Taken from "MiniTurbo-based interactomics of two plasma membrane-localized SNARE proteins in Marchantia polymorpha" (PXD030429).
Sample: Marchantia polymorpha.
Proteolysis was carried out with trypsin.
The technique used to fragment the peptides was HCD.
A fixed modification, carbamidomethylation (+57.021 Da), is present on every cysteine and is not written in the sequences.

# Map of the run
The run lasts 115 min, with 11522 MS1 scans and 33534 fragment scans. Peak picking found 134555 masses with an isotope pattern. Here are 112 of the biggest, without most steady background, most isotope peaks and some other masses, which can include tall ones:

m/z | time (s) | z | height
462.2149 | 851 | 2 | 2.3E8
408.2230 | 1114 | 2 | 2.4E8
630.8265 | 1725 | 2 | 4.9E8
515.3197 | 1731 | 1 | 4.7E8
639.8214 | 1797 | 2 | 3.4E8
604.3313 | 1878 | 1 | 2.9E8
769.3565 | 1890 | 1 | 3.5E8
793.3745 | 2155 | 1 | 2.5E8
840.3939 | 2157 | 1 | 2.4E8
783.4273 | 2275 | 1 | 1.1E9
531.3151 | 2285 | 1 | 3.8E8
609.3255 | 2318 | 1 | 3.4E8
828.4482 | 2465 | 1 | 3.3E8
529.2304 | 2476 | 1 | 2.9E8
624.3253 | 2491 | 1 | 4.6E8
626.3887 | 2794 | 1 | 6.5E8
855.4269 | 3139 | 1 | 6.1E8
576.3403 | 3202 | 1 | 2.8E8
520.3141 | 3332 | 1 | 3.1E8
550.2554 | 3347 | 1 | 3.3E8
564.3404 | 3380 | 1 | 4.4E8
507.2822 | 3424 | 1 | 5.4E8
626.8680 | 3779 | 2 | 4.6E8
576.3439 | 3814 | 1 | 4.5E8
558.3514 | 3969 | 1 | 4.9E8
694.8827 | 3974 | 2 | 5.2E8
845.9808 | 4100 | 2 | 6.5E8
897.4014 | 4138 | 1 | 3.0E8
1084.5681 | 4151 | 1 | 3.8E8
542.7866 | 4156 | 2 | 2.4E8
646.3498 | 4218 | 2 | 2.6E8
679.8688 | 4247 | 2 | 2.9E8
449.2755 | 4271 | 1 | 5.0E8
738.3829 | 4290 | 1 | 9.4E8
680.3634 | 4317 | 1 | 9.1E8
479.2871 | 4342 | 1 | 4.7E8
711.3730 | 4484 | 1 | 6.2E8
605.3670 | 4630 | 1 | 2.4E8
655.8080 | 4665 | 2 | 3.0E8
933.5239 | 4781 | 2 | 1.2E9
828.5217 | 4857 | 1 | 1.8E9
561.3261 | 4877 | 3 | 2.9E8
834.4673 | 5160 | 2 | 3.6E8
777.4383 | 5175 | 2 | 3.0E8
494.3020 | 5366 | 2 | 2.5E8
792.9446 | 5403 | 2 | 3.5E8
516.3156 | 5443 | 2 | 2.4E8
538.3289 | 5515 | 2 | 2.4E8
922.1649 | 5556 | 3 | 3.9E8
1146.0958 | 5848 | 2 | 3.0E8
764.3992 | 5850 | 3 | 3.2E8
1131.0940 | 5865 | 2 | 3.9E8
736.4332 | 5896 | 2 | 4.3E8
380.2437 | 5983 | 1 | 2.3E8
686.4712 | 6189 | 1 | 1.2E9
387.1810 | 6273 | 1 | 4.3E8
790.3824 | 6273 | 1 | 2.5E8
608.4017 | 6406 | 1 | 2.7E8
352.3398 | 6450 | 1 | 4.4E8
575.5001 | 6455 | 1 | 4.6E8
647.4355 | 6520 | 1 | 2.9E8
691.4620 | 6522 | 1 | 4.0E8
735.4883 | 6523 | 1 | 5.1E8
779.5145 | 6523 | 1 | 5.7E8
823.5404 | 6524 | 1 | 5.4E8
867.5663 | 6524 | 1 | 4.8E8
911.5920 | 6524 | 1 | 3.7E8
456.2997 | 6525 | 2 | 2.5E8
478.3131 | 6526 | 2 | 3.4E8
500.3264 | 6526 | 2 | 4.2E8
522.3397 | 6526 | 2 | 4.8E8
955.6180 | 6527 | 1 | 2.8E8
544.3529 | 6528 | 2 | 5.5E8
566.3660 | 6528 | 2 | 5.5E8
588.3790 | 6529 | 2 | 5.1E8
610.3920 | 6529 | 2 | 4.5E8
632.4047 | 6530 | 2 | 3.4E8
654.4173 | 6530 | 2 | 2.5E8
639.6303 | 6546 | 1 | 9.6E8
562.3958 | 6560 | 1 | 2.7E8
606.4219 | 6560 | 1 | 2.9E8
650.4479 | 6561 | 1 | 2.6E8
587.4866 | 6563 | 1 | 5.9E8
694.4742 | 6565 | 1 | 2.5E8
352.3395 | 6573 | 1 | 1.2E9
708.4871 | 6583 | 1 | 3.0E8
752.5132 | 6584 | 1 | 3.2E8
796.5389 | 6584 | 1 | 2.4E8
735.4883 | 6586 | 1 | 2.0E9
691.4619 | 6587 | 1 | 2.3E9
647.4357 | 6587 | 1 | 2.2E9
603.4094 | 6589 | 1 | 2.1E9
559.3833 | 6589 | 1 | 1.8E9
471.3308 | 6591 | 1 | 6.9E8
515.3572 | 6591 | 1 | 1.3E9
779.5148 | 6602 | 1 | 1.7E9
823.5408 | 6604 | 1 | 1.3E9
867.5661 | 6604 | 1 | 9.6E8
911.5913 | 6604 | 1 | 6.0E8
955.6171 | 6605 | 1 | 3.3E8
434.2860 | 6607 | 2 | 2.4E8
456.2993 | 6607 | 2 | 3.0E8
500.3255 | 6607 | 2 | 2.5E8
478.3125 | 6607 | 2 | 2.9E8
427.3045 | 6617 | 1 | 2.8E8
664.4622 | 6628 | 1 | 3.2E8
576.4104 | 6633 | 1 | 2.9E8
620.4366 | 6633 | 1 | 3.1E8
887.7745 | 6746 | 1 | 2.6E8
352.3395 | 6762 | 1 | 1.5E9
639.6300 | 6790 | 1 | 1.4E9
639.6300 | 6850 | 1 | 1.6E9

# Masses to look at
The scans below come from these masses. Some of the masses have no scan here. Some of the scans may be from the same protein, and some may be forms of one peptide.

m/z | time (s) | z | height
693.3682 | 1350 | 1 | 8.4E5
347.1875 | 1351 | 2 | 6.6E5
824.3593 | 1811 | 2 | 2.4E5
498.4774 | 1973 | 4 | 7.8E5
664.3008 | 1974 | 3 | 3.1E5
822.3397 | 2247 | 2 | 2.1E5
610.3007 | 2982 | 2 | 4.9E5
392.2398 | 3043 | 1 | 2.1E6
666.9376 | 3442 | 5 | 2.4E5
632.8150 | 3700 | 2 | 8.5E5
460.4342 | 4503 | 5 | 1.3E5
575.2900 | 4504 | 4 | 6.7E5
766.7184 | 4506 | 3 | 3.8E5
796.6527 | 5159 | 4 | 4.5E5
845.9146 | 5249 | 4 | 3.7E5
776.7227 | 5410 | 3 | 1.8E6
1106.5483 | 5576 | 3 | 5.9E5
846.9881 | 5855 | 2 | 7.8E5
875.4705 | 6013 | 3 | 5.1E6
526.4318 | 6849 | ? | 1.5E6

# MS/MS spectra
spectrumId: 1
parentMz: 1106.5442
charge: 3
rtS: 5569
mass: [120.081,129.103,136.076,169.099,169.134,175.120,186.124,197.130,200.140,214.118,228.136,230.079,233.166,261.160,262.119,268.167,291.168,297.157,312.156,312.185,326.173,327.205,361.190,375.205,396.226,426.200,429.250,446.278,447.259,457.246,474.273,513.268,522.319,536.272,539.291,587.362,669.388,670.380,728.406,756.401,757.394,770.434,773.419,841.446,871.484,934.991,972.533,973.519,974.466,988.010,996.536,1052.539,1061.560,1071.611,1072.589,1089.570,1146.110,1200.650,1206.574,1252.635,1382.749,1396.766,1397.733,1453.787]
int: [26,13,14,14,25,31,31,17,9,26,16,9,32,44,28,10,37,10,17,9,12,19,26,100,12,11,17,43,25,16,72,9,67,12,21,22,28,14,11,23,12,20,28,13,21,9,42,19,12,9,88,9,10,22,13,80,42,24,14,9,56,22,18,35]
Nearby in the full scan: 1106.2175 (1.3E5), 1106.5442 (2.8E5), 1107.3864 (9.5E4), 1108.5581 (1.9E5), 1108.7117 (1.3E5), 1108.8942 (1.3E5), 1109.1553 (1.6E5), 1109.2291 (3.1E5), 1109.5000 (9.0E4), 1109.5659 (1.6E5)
Candidate sequences: {"NLSVLTCADPLETPVATAAN(deam)AVSEDTDIGVSGK isolated at M+1": "55%", "NLSVLTCADPLETPVATAANAVSEDTDIGVSGK isolated at M+2": "5%", "anything else": "40%"}
The 1 Da shift has two readings: isotope or deamidation.
Source protein: TATA-binding protein-associated factor BTAF1 (Mp_6g18490, A0AAF6BTF4), if the peptide is right
Peak annotations (first sequence):
mz,ion
291.17,y3
186.12,y2-H2O
447.26,y5
429.25,y5-H2O
228.14,b2
1206.57,y12
129.10,y1-H2O
974.47,b9
396.23,b4-H2O
297.16,b3-H2O
200.14,a2

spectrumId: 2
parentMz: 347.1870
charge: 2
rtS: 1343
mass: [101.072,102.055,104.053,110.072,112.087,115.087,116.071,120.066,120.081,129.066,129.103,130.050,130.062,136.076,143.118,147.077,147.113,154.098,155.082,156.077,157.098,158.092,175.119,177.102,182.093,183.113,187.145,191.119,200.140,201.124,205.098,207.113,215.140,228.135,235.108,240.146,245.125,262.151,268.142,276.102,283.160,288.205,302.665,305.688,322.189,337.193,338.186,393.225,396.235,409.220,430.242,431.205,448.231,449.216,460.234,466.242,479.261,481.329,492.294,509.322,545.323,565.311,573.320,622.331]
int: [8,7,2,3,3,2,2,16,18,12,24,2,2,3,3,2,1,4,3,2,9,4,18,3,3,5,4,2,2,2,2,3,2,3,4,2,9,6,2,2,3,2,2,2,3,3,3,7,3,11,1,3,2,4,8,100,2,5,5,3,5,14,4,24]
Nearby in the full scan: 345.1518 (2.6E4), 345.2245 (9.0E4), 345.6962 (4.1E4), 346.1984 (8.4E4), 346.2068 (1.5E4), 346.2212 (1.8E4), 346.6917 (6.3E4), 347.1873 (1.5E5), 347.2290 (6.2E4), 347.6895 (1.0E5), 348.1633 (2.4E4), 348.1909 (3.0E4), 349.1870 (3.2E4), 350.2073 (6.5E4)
Candidate sequences: {"AGVGFSR": "99%"}
Source protein: Uncharacterized protein (AXG93_684s1270, A0A176W700)
Peak annotations:
mz,ion
466.24,y4
129.10,internal GV-CO
622.33,y6
175.12,y1
120.08,imm(F)
565.31,y5
129.07,b2
409.22,y3
245.13,y2-NH3
157.10,internal GV
101.07,a2
262.15,y2
158.09,y1-NH3
235.11,internal FS
449.22,y4-NH3
283.16,y5(2+)
207.11,internal FS-CO
177.10,internal GF-CO
112.09,imm(R-NH3)
228.14,b3
338.19,p-H2O(2+)
448.23,y4-H2O
200.14,a3
302.67,y6-H2O(2+)
205.10,internal GF

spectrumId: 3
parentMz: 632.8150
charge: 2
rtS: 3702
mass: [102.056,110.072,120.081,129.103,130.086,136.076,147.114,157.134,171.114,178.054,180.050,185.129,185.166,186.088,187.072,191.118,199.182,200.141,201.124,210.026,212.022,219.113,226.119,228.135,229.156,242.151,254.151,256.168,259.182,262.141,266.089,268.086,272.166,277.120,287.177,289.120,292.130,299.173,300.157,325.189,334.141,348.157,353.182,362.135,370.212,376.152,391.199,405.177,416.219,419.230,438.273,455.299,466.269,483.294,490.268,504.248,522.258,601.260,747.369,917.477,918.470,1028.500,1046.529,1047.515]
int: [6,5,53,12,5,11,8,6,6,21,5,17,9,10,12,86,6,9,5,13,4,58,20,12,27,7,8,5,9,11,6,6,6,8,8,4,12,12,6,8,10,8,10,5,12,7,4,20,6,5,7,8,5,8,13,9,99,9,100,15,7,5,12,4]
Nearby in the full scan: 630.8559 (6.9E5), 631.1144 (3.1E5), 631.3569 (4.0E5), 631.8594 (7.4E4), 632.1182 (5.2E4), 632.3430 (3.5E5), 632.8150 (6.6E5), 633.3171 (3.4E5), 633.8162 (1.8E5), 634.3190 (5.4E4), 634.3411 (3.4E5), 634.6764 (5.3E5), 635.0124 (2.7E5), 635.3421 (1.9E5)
Candidate sequences: {"AFEGIPQPYDK": "99%"}
Source protein: Ribosomal protein L13a (AXG93_406s1550, A0A176VC95)
Peak annotations:
mz,ion
747.37,y6
522.26,y4
191.12,a2
219.11,b2
120.08,imm(F)
405.18,b4
226.12,internal PQ
917.48,y8
129.10,y1-H2O
187.07,internal EG
1046.53,y9
136.08,imm(Y)
262.14,y2
334.14,internal FEG
601.26,internal PQPYD
504.25,y4-H2O
348.16,b3
147.11,y1
277.12,internal FE
376.15,internal PYD
102.06,imm(E)
300.16,internal EGI
171.11,internal GI
1028.50,y9-H2O
130.09,y1-NH3

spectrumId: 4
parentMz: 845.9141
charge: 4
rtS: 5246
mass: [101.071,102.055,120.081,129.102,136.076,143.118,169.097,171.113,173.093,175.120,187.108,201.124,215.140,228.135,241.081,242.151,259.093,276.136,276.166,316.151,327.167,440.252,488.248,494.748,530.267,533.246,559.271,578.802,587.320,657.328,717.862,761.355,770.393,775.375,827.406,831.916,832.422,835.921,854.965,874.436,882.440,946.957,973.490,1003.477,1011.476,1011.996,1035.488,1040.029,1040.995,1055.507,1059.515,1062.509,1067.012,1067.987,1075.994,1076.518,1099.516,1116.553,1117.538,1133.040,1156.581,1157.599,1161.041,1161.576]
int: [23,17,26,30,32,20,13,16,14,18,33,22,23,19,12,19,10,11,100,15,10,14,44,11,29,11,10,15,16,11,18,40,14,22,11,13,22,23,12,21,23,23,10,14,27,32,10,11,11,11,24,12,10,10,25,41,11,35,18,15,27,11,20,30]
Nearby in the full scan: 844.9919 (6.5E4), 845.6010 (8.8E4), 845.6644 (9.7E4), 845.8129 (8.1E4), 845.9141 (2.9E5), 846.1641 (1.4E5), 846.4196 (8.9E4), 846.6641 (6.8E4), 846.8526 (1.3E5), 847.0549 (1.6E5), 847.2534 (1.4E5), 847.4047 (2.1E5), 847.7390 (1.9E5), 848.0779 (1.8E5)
Candidate sequences: {"GRGFDLDLNAGLEEETLDFQSVKEEVPDTR isolated at M+1": "99%"}
Source protein: TATA-binding protein-associated factor BTAF1 (Mp_6g18490, A0AAF6BTF4)
Peak annotations:
mz,ion
276.17,y2
488.25,y4
761.36,b7
1116.55,b11
187.11,internal SV
530.27,b10(2+)
1011.48,y17(2+)
120.08,imm(F)
1075.99,y18(2+)
1059.52,b10
215.14,internal TL
946.96,y16(2+)
101.07,imm(Q)
882.44,y15(2+)
775.38,y13(2+)
832.42,y14(2+)+i
874.44,b8
143.12,internal GL-CO
1161.04,y20(2+)
242.15,internal AGL
228.14,internal LN
717.86,y12(2+)
175.12,y1
102.06,imm(E)
587.32,y5
171.11,internal GL
169.10,internal SV-H2O
831.92,y14(2+)
241.08,internal EE-H2O
533.25,b5
494.75,b9(2+)
1099.52,b11-NH3
1067.01,y18-H2O(2+)
973.49,y8
1035.49,b28(3+)
259.09,internal EE

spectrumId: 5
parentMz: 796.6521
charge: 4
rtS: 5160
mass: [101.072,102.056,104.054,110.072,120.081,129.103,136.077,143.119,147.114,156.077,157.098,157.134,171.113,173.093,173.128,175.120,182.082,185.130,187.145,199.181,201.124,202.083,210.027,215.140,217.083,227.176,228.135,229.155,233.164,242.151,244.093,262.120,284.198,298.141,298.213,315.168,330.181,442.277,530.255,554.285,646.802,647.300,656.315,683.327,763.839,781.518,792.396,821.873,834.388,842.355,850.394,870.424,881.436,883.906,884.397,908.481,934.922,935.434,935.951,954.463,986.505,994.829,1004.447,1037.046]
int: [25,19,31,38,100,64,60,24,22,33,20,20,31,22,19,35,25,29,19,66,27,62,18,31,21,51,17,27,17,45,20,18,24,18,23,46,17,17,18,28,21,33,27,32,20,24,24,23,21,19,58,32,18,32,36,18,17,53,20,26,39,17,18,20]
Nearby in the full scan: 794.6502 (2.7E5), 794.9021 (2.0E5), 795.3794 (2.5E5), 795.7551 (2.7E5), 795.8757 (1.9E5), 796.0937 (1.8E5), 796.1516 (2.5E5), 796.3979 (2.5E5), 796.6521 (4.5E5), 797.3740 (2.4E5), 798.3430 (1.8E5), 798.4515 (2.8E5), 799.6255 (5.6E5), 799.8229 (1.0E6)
Candidate sequences: {"LLALKEILEECGIGVQDSSGDTGIEGGQHR isolated at M+2": "90%"}
Source protein: TATA-binding protein-associated factor BTAF1 (Mp_6g18490, A0AAF6BTF4)
Peak annotations:
mz,ion
199.18,a2
850.39,y17(2+)
935.43,y19(2+)
227.18,b2
110.07,imm(H)
175.12,y1
683.33,y6
554.29,y5
954.46,y9
101.07,imm(Q)
781.52,b7
298.21,b3
821.87,y16(2+)
244.09,internal EGG
763.84,y15-NH3(2+)
102.06,imm(E)
228.14,internal GIG

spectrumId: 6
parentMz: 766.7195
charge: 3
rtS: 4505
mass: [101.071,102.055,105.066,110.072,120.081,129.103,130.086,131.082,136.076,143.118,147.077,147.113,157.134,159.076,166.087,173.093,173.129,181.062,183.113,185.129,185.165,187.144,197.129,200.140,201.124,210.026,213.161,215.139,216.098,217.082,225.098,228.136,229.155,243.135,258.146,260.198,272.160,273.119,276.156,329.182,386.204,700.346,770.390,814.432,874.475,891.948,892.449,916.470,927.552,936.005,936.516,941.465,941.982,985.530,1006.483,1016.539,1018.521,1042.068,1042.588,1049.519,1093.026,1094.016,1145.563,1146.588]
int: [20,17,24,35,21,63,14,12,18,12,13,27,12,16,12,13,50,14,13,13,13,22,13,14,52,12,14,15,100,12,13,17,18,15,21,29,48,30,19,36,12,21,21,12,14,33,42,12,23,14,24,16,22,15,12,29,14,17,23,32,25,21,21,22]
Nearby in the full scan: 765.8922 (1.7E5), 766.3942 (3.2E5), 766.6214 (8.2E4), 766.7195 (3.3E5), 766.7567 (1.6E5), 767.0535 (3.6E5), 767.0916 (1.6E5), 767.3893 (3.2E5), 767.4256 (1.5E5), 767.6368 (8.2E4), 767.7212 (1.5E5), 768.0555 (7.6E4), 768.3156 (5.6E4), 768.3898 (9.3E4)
Candidate sequences: {"LSSEVGWHHYDIVKELEEK": "90%"}
Source protein: Ribosomal protein L13a (AXG93_406s1550, A0A176VC95)
Peak annotations:
mz,ion
129.10,y1-H2O
201.12,b2
173.13,a2
892.45,y14(2+)+i
110.07,imm(H)
891.95,y14(2+)
1049.52,y17(2+)
147.11,y1
1093.03,y18(2+)
770.39,y12(2+)
258.15,y2-H2O
276.16,y2
136.08,imm(Y)
102.06,imm(E)
941.47,y15(2+)
130.09,y1-NH3
874.48,y7
183.11,b2-H2O

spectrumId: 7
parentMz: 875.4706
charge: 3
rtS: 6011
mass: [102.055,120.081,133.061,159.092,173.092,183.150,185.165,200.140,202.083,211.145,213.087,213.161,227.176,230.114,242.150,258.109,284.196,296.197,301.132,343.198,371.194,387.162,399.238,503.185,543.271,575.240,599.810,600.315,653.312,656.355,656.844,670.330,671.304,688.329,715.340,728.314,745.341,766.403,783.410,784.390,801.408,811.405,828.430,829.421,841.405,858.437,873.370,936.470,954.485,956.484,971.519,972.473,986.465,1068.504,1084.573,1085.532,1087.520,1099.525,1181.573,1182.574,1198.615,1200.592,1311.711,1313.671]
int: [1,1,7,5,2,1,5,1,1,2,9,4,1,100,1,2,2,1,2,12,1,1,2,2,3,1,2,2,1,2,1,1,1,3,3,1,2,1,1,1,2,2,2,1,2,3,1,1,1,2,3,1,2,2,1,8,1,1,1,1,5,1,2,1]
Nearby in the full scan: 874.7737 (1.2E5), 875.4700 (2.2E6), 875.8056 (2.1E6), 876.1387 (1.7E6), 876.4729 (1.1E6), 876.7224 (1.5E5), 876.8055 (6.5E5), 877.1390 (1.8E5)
Candidate sequences: unknown

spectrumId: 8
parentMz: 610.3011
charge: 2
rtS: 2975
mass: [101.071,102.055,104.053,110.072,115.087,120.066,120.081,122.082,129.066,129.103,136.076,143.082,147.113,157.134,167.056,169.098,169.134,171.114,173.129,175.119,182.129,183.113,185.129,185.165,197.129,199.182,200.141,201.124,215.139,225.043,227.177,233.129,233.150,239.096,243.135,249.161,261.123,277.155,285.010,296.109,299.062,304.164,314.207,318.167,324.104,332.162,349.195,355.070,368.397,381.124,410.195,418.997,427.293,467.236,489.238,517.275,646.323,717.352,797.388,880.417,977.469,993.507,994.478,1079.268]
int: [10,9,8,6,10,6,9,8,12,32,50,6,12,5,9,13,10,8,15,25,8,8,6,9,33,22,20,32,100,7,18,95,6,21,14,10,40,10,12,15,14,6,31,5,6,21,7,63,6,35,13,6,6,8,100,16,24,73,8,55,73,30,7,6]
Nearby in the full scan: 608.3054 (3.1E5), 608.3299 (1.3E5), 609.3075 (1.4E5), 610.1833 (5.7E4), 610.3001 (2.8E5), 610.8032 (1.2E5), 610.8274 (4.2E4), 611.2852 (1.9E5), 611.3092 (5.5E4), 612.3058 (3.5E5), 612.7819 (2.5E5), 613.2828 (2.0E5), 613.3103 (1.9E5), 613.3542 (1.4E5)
Candidate sequences: {"EIPYAENVER": "99%"}
Source protein: TATA-binding protein-associated factor BTAF1 (Mp_6g18490, A0AAF6BTF4)
Peak annotations:
mz,ion
489.24,y8(2+)
215.14,a2
977.47,y8
717.35,y6
880.42,y7
136.08,imm(Y)
175.12,y1
646.32,y5
332.16,internal PYA
517.28,y4
243.14,b2
102.06,a1
304.16,y2

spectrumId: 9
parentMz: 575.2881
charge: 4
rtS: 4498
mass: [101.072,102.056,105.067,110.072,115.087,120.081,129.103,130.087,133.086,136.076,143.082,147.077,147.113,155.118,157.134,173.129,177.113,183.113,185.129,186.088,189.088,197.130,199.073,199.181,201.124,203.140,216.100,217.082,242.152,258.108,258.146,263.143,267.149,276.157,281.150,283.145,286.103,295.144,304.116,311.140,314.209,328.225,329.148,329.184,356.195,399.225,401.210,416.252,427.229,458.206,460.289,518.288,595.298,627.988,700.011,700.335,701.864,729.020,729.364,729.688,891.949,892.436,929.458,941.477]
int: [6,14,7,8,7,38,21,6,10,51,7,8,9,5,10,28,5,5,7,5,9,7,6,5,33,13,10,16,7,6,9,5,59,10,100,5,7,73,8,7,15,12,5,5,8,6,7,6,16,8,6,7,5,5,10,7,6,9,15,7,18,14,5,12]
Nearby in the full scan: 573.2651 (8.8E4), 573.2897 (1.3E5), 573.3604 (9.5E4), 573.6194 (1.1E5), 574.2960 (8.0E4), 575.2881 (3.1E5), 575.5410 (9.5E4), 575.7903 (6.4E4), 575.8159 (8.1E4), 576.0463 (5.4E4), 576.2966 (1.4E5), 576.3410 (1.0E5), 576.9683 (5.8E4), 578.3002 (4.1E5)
The same neutral mass as scan 6, in a different charge state and at about the same time. Recurring here: scan 6's b2, y1, y2, y14(2+) and y15(2+).
Candidate sequences: {"LSSEVGWHHYDIVKELEEK": "90%"}
Source protein: Ribosomal protein L13a (AXG93_406s1550, A0A176VC95)
Peak annotations:
mz,ion
136.08,imm(Y)
201.12,b2
173.13,a2
129.10,y1-H2O
891.95,y14(2+)
102.06,imm(E)
941.48,y15(2+)
700.01,y17(3+)
276.16,y2
729.02,y18(3+)
147.11,y1
258.15,y2-H2O
110.07,imm(H)
304.12,internal SSE
286.10,internal SSE-H2O
518.29,y4
130.09,y1-NH3
701.86,y11(2+)
183.11,b2-H2O
627.99,y15(3+)

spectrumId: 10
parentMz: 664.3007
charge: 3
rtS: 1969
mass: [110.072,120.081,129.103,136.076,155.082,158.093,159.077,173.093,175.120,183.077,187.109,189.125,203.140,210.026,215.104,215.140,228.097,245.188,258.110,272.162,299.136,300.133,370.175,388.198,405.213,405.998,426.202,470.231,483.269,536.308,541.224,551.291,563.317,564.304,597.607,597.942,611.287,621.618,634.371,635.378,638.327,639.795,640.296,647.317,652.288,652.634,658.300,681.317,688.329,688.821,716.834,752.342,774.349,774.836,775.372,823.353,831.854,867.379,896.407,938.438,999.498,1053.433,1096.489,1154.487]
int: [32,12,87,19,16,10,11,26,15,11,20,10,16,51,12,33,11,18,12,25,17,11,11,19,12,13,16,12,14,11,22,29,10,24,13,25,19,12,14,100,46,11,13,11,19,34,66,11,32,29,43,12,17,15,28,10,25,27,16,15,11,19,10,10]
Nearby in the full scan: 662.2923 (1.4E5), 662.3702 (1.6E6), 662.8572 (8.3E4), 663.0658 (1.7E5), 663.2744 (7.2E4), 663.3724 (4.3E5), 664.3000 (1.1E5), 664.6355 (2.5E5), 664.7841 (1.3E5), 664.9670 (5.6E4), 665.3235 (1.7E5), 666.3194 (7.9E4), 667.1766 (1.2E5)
Candidate sequences: {"EAKDDGPGPGEYHSGVGYR": "99%"}
Source protein: Uncharacterized protein (AXG93_684s1270, A0A176W700)
Peak annotations:
mz,ion
658.30,p-H2O(3+)
638.33,y6
716.83,y14(2+)
110.07,imm(H)
688.33,y13(2+)
551.29,y5
775.37,y7
867.38,b9
173.09,a2
831.85,y16(2+)
597.94,y17(3+)+i
541.22,b5-H2O
1053.43,b11
388.20,y7(2+)
611.29,y11(2+)
136.08,imm(Y)
774.35,y15(2+)
155.08,internal GP
426.20,b4-H2O
175.12,y1
938.44,y8
597.61,y17(3+)
640.30,y12(2+)+i
639.80,y12(2+)
183.08,b2-H2O
823.35,y16-NH3(2+)
158.09,y1-NH3

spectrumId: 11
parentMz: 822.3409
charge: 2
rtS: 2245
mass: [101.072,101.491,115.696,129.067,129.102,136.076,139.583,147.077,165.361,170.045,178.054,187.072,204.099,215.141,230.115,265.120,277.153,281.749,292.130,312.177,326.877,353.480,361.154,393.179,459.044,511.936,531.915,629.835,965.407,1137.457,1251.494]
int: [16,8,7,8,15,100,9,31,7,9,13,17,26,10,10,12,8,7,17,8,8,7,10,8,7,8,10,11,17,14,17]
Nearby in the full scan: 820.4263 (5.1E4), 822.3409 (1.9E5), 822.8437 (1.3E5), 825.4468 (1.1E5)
Candidate sequences: {"GAYTNGDGPSHGYYGQ": "90%"}
Source protein: TATA-binding protein-associated factor BTAF1 (Mp_6g18490, A0AAF6BTF4)
Peak annotations:
mz,ion
136.08,imm(Y)
147.08,y1
204.10,y2
965.41,y9
1251.49,y12
187.07,y2-NH3
292.13,b3
101.07,a2
1137.46,y11
265.12,internal YT
129.07,b2
393.18,b4

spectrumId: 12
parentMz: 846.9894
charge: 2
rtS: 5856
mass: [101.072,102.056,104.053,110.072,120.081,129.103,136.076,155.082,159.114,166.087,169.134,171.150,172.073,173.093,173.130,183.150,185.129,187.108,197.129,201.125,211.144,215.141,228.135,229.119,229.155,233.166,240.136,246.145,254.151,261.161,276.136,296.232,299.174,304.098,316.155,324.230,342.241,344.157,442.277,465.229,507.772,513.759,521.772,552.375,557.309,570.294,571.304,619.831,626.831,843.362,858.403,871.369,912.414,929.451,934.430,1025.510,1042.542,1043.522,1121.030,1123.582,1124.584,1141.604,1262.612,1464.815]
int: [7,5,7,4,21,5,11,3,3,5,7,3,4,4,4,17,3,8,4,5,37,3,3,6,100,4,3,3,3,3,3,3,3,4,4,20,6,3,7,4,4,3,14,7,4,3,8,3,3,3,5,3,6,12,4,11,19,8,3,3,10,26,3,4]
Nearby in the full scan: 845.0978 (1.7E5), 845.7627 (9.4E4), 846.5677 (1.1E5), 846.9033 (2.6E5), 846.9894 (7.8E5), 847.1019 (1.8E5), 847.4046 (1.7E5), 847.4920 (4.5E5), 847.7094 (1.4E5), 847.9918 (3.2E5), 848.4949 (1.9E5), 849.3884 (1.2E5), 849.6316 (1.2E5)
Candidate sequences: {"QSVTHSFAALVPLLPL": "90%"}
Source protein: TATA-binding protein-associated factor BTAF1 (Mp_6g18490, A0AAF6BTF4)
Peak annotations:
mz,ion
229.16,y2
211.14,y2-H2O
1141.60,b11
120.08,imm(F)
324.23,y3-H2O
1042.54,b10
521.77,b10(2+)
929.45,b9
1025.51,b10-NH3
1124.58,b11-NH3
571.30,b11(2+)
187.11,internal SV
552.38,y5
169.13,internal VP-CO
101.07,a1
912.41,b9-NH3
342.24,y3
201.13,internal VT
858.40,b8
1464.82,b14
197.13,internal VP
465.23,b9(2+)
110.07,imm(H)
173.13,internal VT-CO
1123.58,b11-H2O
159.11,internal SV-CO
619.83,b12(2+)
185.13,internal AL

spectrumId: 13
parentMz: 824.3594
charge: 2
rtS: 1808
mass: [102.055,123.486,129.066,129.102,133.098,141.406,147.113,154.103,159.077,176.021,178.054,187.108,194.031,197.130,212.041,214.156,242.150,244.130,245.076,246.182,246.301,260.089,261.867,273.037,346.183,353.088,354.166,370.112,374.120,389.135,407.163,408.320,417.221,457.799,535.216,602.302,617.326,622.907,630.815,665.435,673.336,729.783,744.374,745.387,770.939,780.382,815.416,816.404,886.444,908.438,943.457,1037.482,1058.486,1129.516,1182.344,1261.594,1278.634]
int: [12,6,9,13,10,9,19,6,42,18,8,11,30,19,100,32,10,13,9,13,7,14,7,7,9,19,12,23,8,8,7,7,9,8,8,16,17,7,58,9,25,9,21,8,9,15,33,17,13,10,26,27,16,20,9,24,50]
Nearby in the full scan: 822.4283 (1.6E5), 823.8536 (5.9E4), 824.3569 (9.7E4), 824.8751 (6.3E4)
Candidate sequences: {"SGDEEADGAAAANAAGGGR isolated at M+1": "99%"}
Source protein: TATA-binding protein-associated factor BTAF1 (Mp_6g18490, A0AAF6BTF4)
Peak annotations:
mz,ion
815.42,y10
943.46,y12
673.34,y8
744.37,y9
1129.52,y14
1058.49,y13
602.30,y7
260.09,b3
886.44,y11
102.06,imm(E)
346.18,y4
417.22,y5
389.14,b4
374.12,internal DEE

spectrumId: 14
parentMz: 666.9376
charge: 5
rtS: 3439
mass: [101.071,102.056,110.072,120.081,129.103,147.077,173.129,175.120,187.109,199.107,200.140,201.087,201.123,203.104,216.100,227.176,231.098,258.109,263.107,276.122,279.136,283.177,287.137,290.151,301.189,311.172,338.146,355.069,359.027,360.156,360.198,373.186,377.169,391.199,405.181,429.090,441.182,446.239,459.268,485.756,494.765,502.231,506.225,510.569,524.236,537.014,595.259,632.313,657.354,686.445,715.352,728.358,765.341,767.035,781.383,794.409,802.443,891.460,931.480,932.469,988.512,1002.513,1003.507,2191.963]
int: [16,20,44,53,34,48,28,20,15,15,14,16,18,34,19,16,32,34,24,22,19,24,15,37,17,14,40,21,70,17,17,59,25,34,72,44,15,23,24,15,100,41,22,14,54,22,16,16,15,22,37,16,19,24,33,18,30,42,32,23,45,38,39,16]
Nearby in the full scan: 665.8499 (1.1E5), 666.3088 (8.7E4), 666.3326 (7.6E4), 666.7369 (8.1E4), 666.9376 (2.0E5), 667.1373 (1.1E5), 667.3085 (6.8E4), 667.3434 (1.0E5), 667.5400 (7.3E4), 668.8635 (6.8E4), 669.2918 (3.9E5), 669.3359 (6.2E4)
Candidate sequences: {"AEHLAQPHEALGHGDQRPAQPTPPSFSIGQR isolated at M+1": "90%"}
Source protein: Uncharacterized protein (AXG93_684s1270, A0A176W700)
Peak annotations:
mz,ion
494.77,y9(2+)
120.08,imm(F)
988.51,y9
110.07,imm(H)
891.46,y8
338.15,b3
715.35,b20(3+)
781.38,b22(3+)
446.24,y8(2+)
932.47,y17-H2O(2+)
175.12,y1
102.06,imm(E)
794.41,y7
360.20,y3
101.07,imm(Q)
632.31,b6-H2O
201.09,b2
485.76,y9-H2O(2+)

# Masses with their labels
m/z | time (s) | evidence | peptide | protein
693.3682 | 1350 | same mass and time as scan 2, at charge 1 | AGVGFSR | Uncharacterized protein (A0A176W700)
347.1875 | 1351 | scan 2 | AGVGFSR | Uncharacterized protein (A0A176W700)
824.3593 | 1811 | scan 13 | SGDEEADGAAAANAAGGGR isolated at M+1 | TATA-binding protein-associated factor BTAF1 (A0AAF6BTF4)
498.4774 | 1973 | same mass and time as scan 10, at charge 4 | EAKDDGPGPGEYHSGVGYR | Uncharacterized protein (A0A176W700)
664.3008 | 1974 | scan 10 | EAKDDGPGPGEYHSGVGYR | Uncharacterized protein (A0A176W700)
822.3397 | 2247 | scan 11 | GAYTNGDGPSHGYYGQ | TATA-binding protein-associated factor BTAF1 (A0AAF6BTF4)
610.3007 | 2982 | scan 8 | EIPYAENVER | TATA-binding protein-associated factor BTAF1 (A0AAF6BTF4)
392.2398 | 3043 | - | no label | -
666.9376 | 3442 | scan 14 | AEHLAQPHEALGHGDQRPAQPTPPSFSIGQR isolated at M+1 | Uncharacterized protein (A0A176W700)
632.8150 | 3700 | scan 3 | AFEGIPQPYDK | Ribosomal protein L13a (A0A176VC95)
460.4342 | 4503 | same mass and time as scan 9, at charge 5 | LSSEVGWHHYDIVKELEEK | Ribosomal protein L13a (A0A176VC95)
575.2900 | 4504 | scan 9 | LSSEVGWHHYDIVKELEEK | Ribosomal protein L13a (A0A176VC95)
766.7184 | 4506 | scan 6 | LSSEVGWHHYDIVKELEEK | Ribosomal protein L13a (A0A176VC95)
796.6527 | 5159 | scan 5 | LLALKEILEECGIGVQDSSGDTGIEGGQHR isolated at M+2 | TATA-binding protein-associated factor BTAF1 (A0AAF6BTF4)
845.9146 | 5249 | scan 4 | GRGFDLDLNAGLEEETLDFQSVKEEVPDTR isolated at M+1 | TATA-binding protein-associated factor BTAF1 (A0AAF6BTF4)
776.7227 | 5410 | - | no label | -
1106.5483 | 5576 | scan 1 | NLSVLTCADPLETPVATAAN(deam)AVSEDTDIGVSGK isolated at M+1 (uncertain) | TATA-binding protein-associated factor BTAF1 (A0AAF6BTF4), if the peptide is right
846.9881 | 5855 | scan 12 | QSVTHSFAALVPLLPL | TATA-binding protein-associated factor BTAF1 (A0AAF6BTF4)
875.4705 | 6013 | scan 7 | no label | -
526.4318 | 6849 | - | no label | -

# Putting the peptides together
- Scans 2, 10 and 14: 3 peptides of Uncharacterized protein (AXG93_684s1270, A0A176W700). These scans cover residues 25-55, 90-108 and 162-168 of its 290 residues.
- Scans 3, 6 and 9: 2 peptides of Ribosomal protein L13a (AXG93_406s1550, A0A176VC95). These scans cover residues 109-119 and 146-164 of its 212 residues.
- Scans 4, 5, 8, 11, 12 and 13: 6 peptides of TATA-binding protein-associated factor BTAF1 (Mp_6g18490, A0AAF6BTF4). These scans cover residues 193-208, 372-401, 472-481, 1426-1441, 1846-1875 and 2043-2061 of its 2094 residues. Scan 1 may belong here too.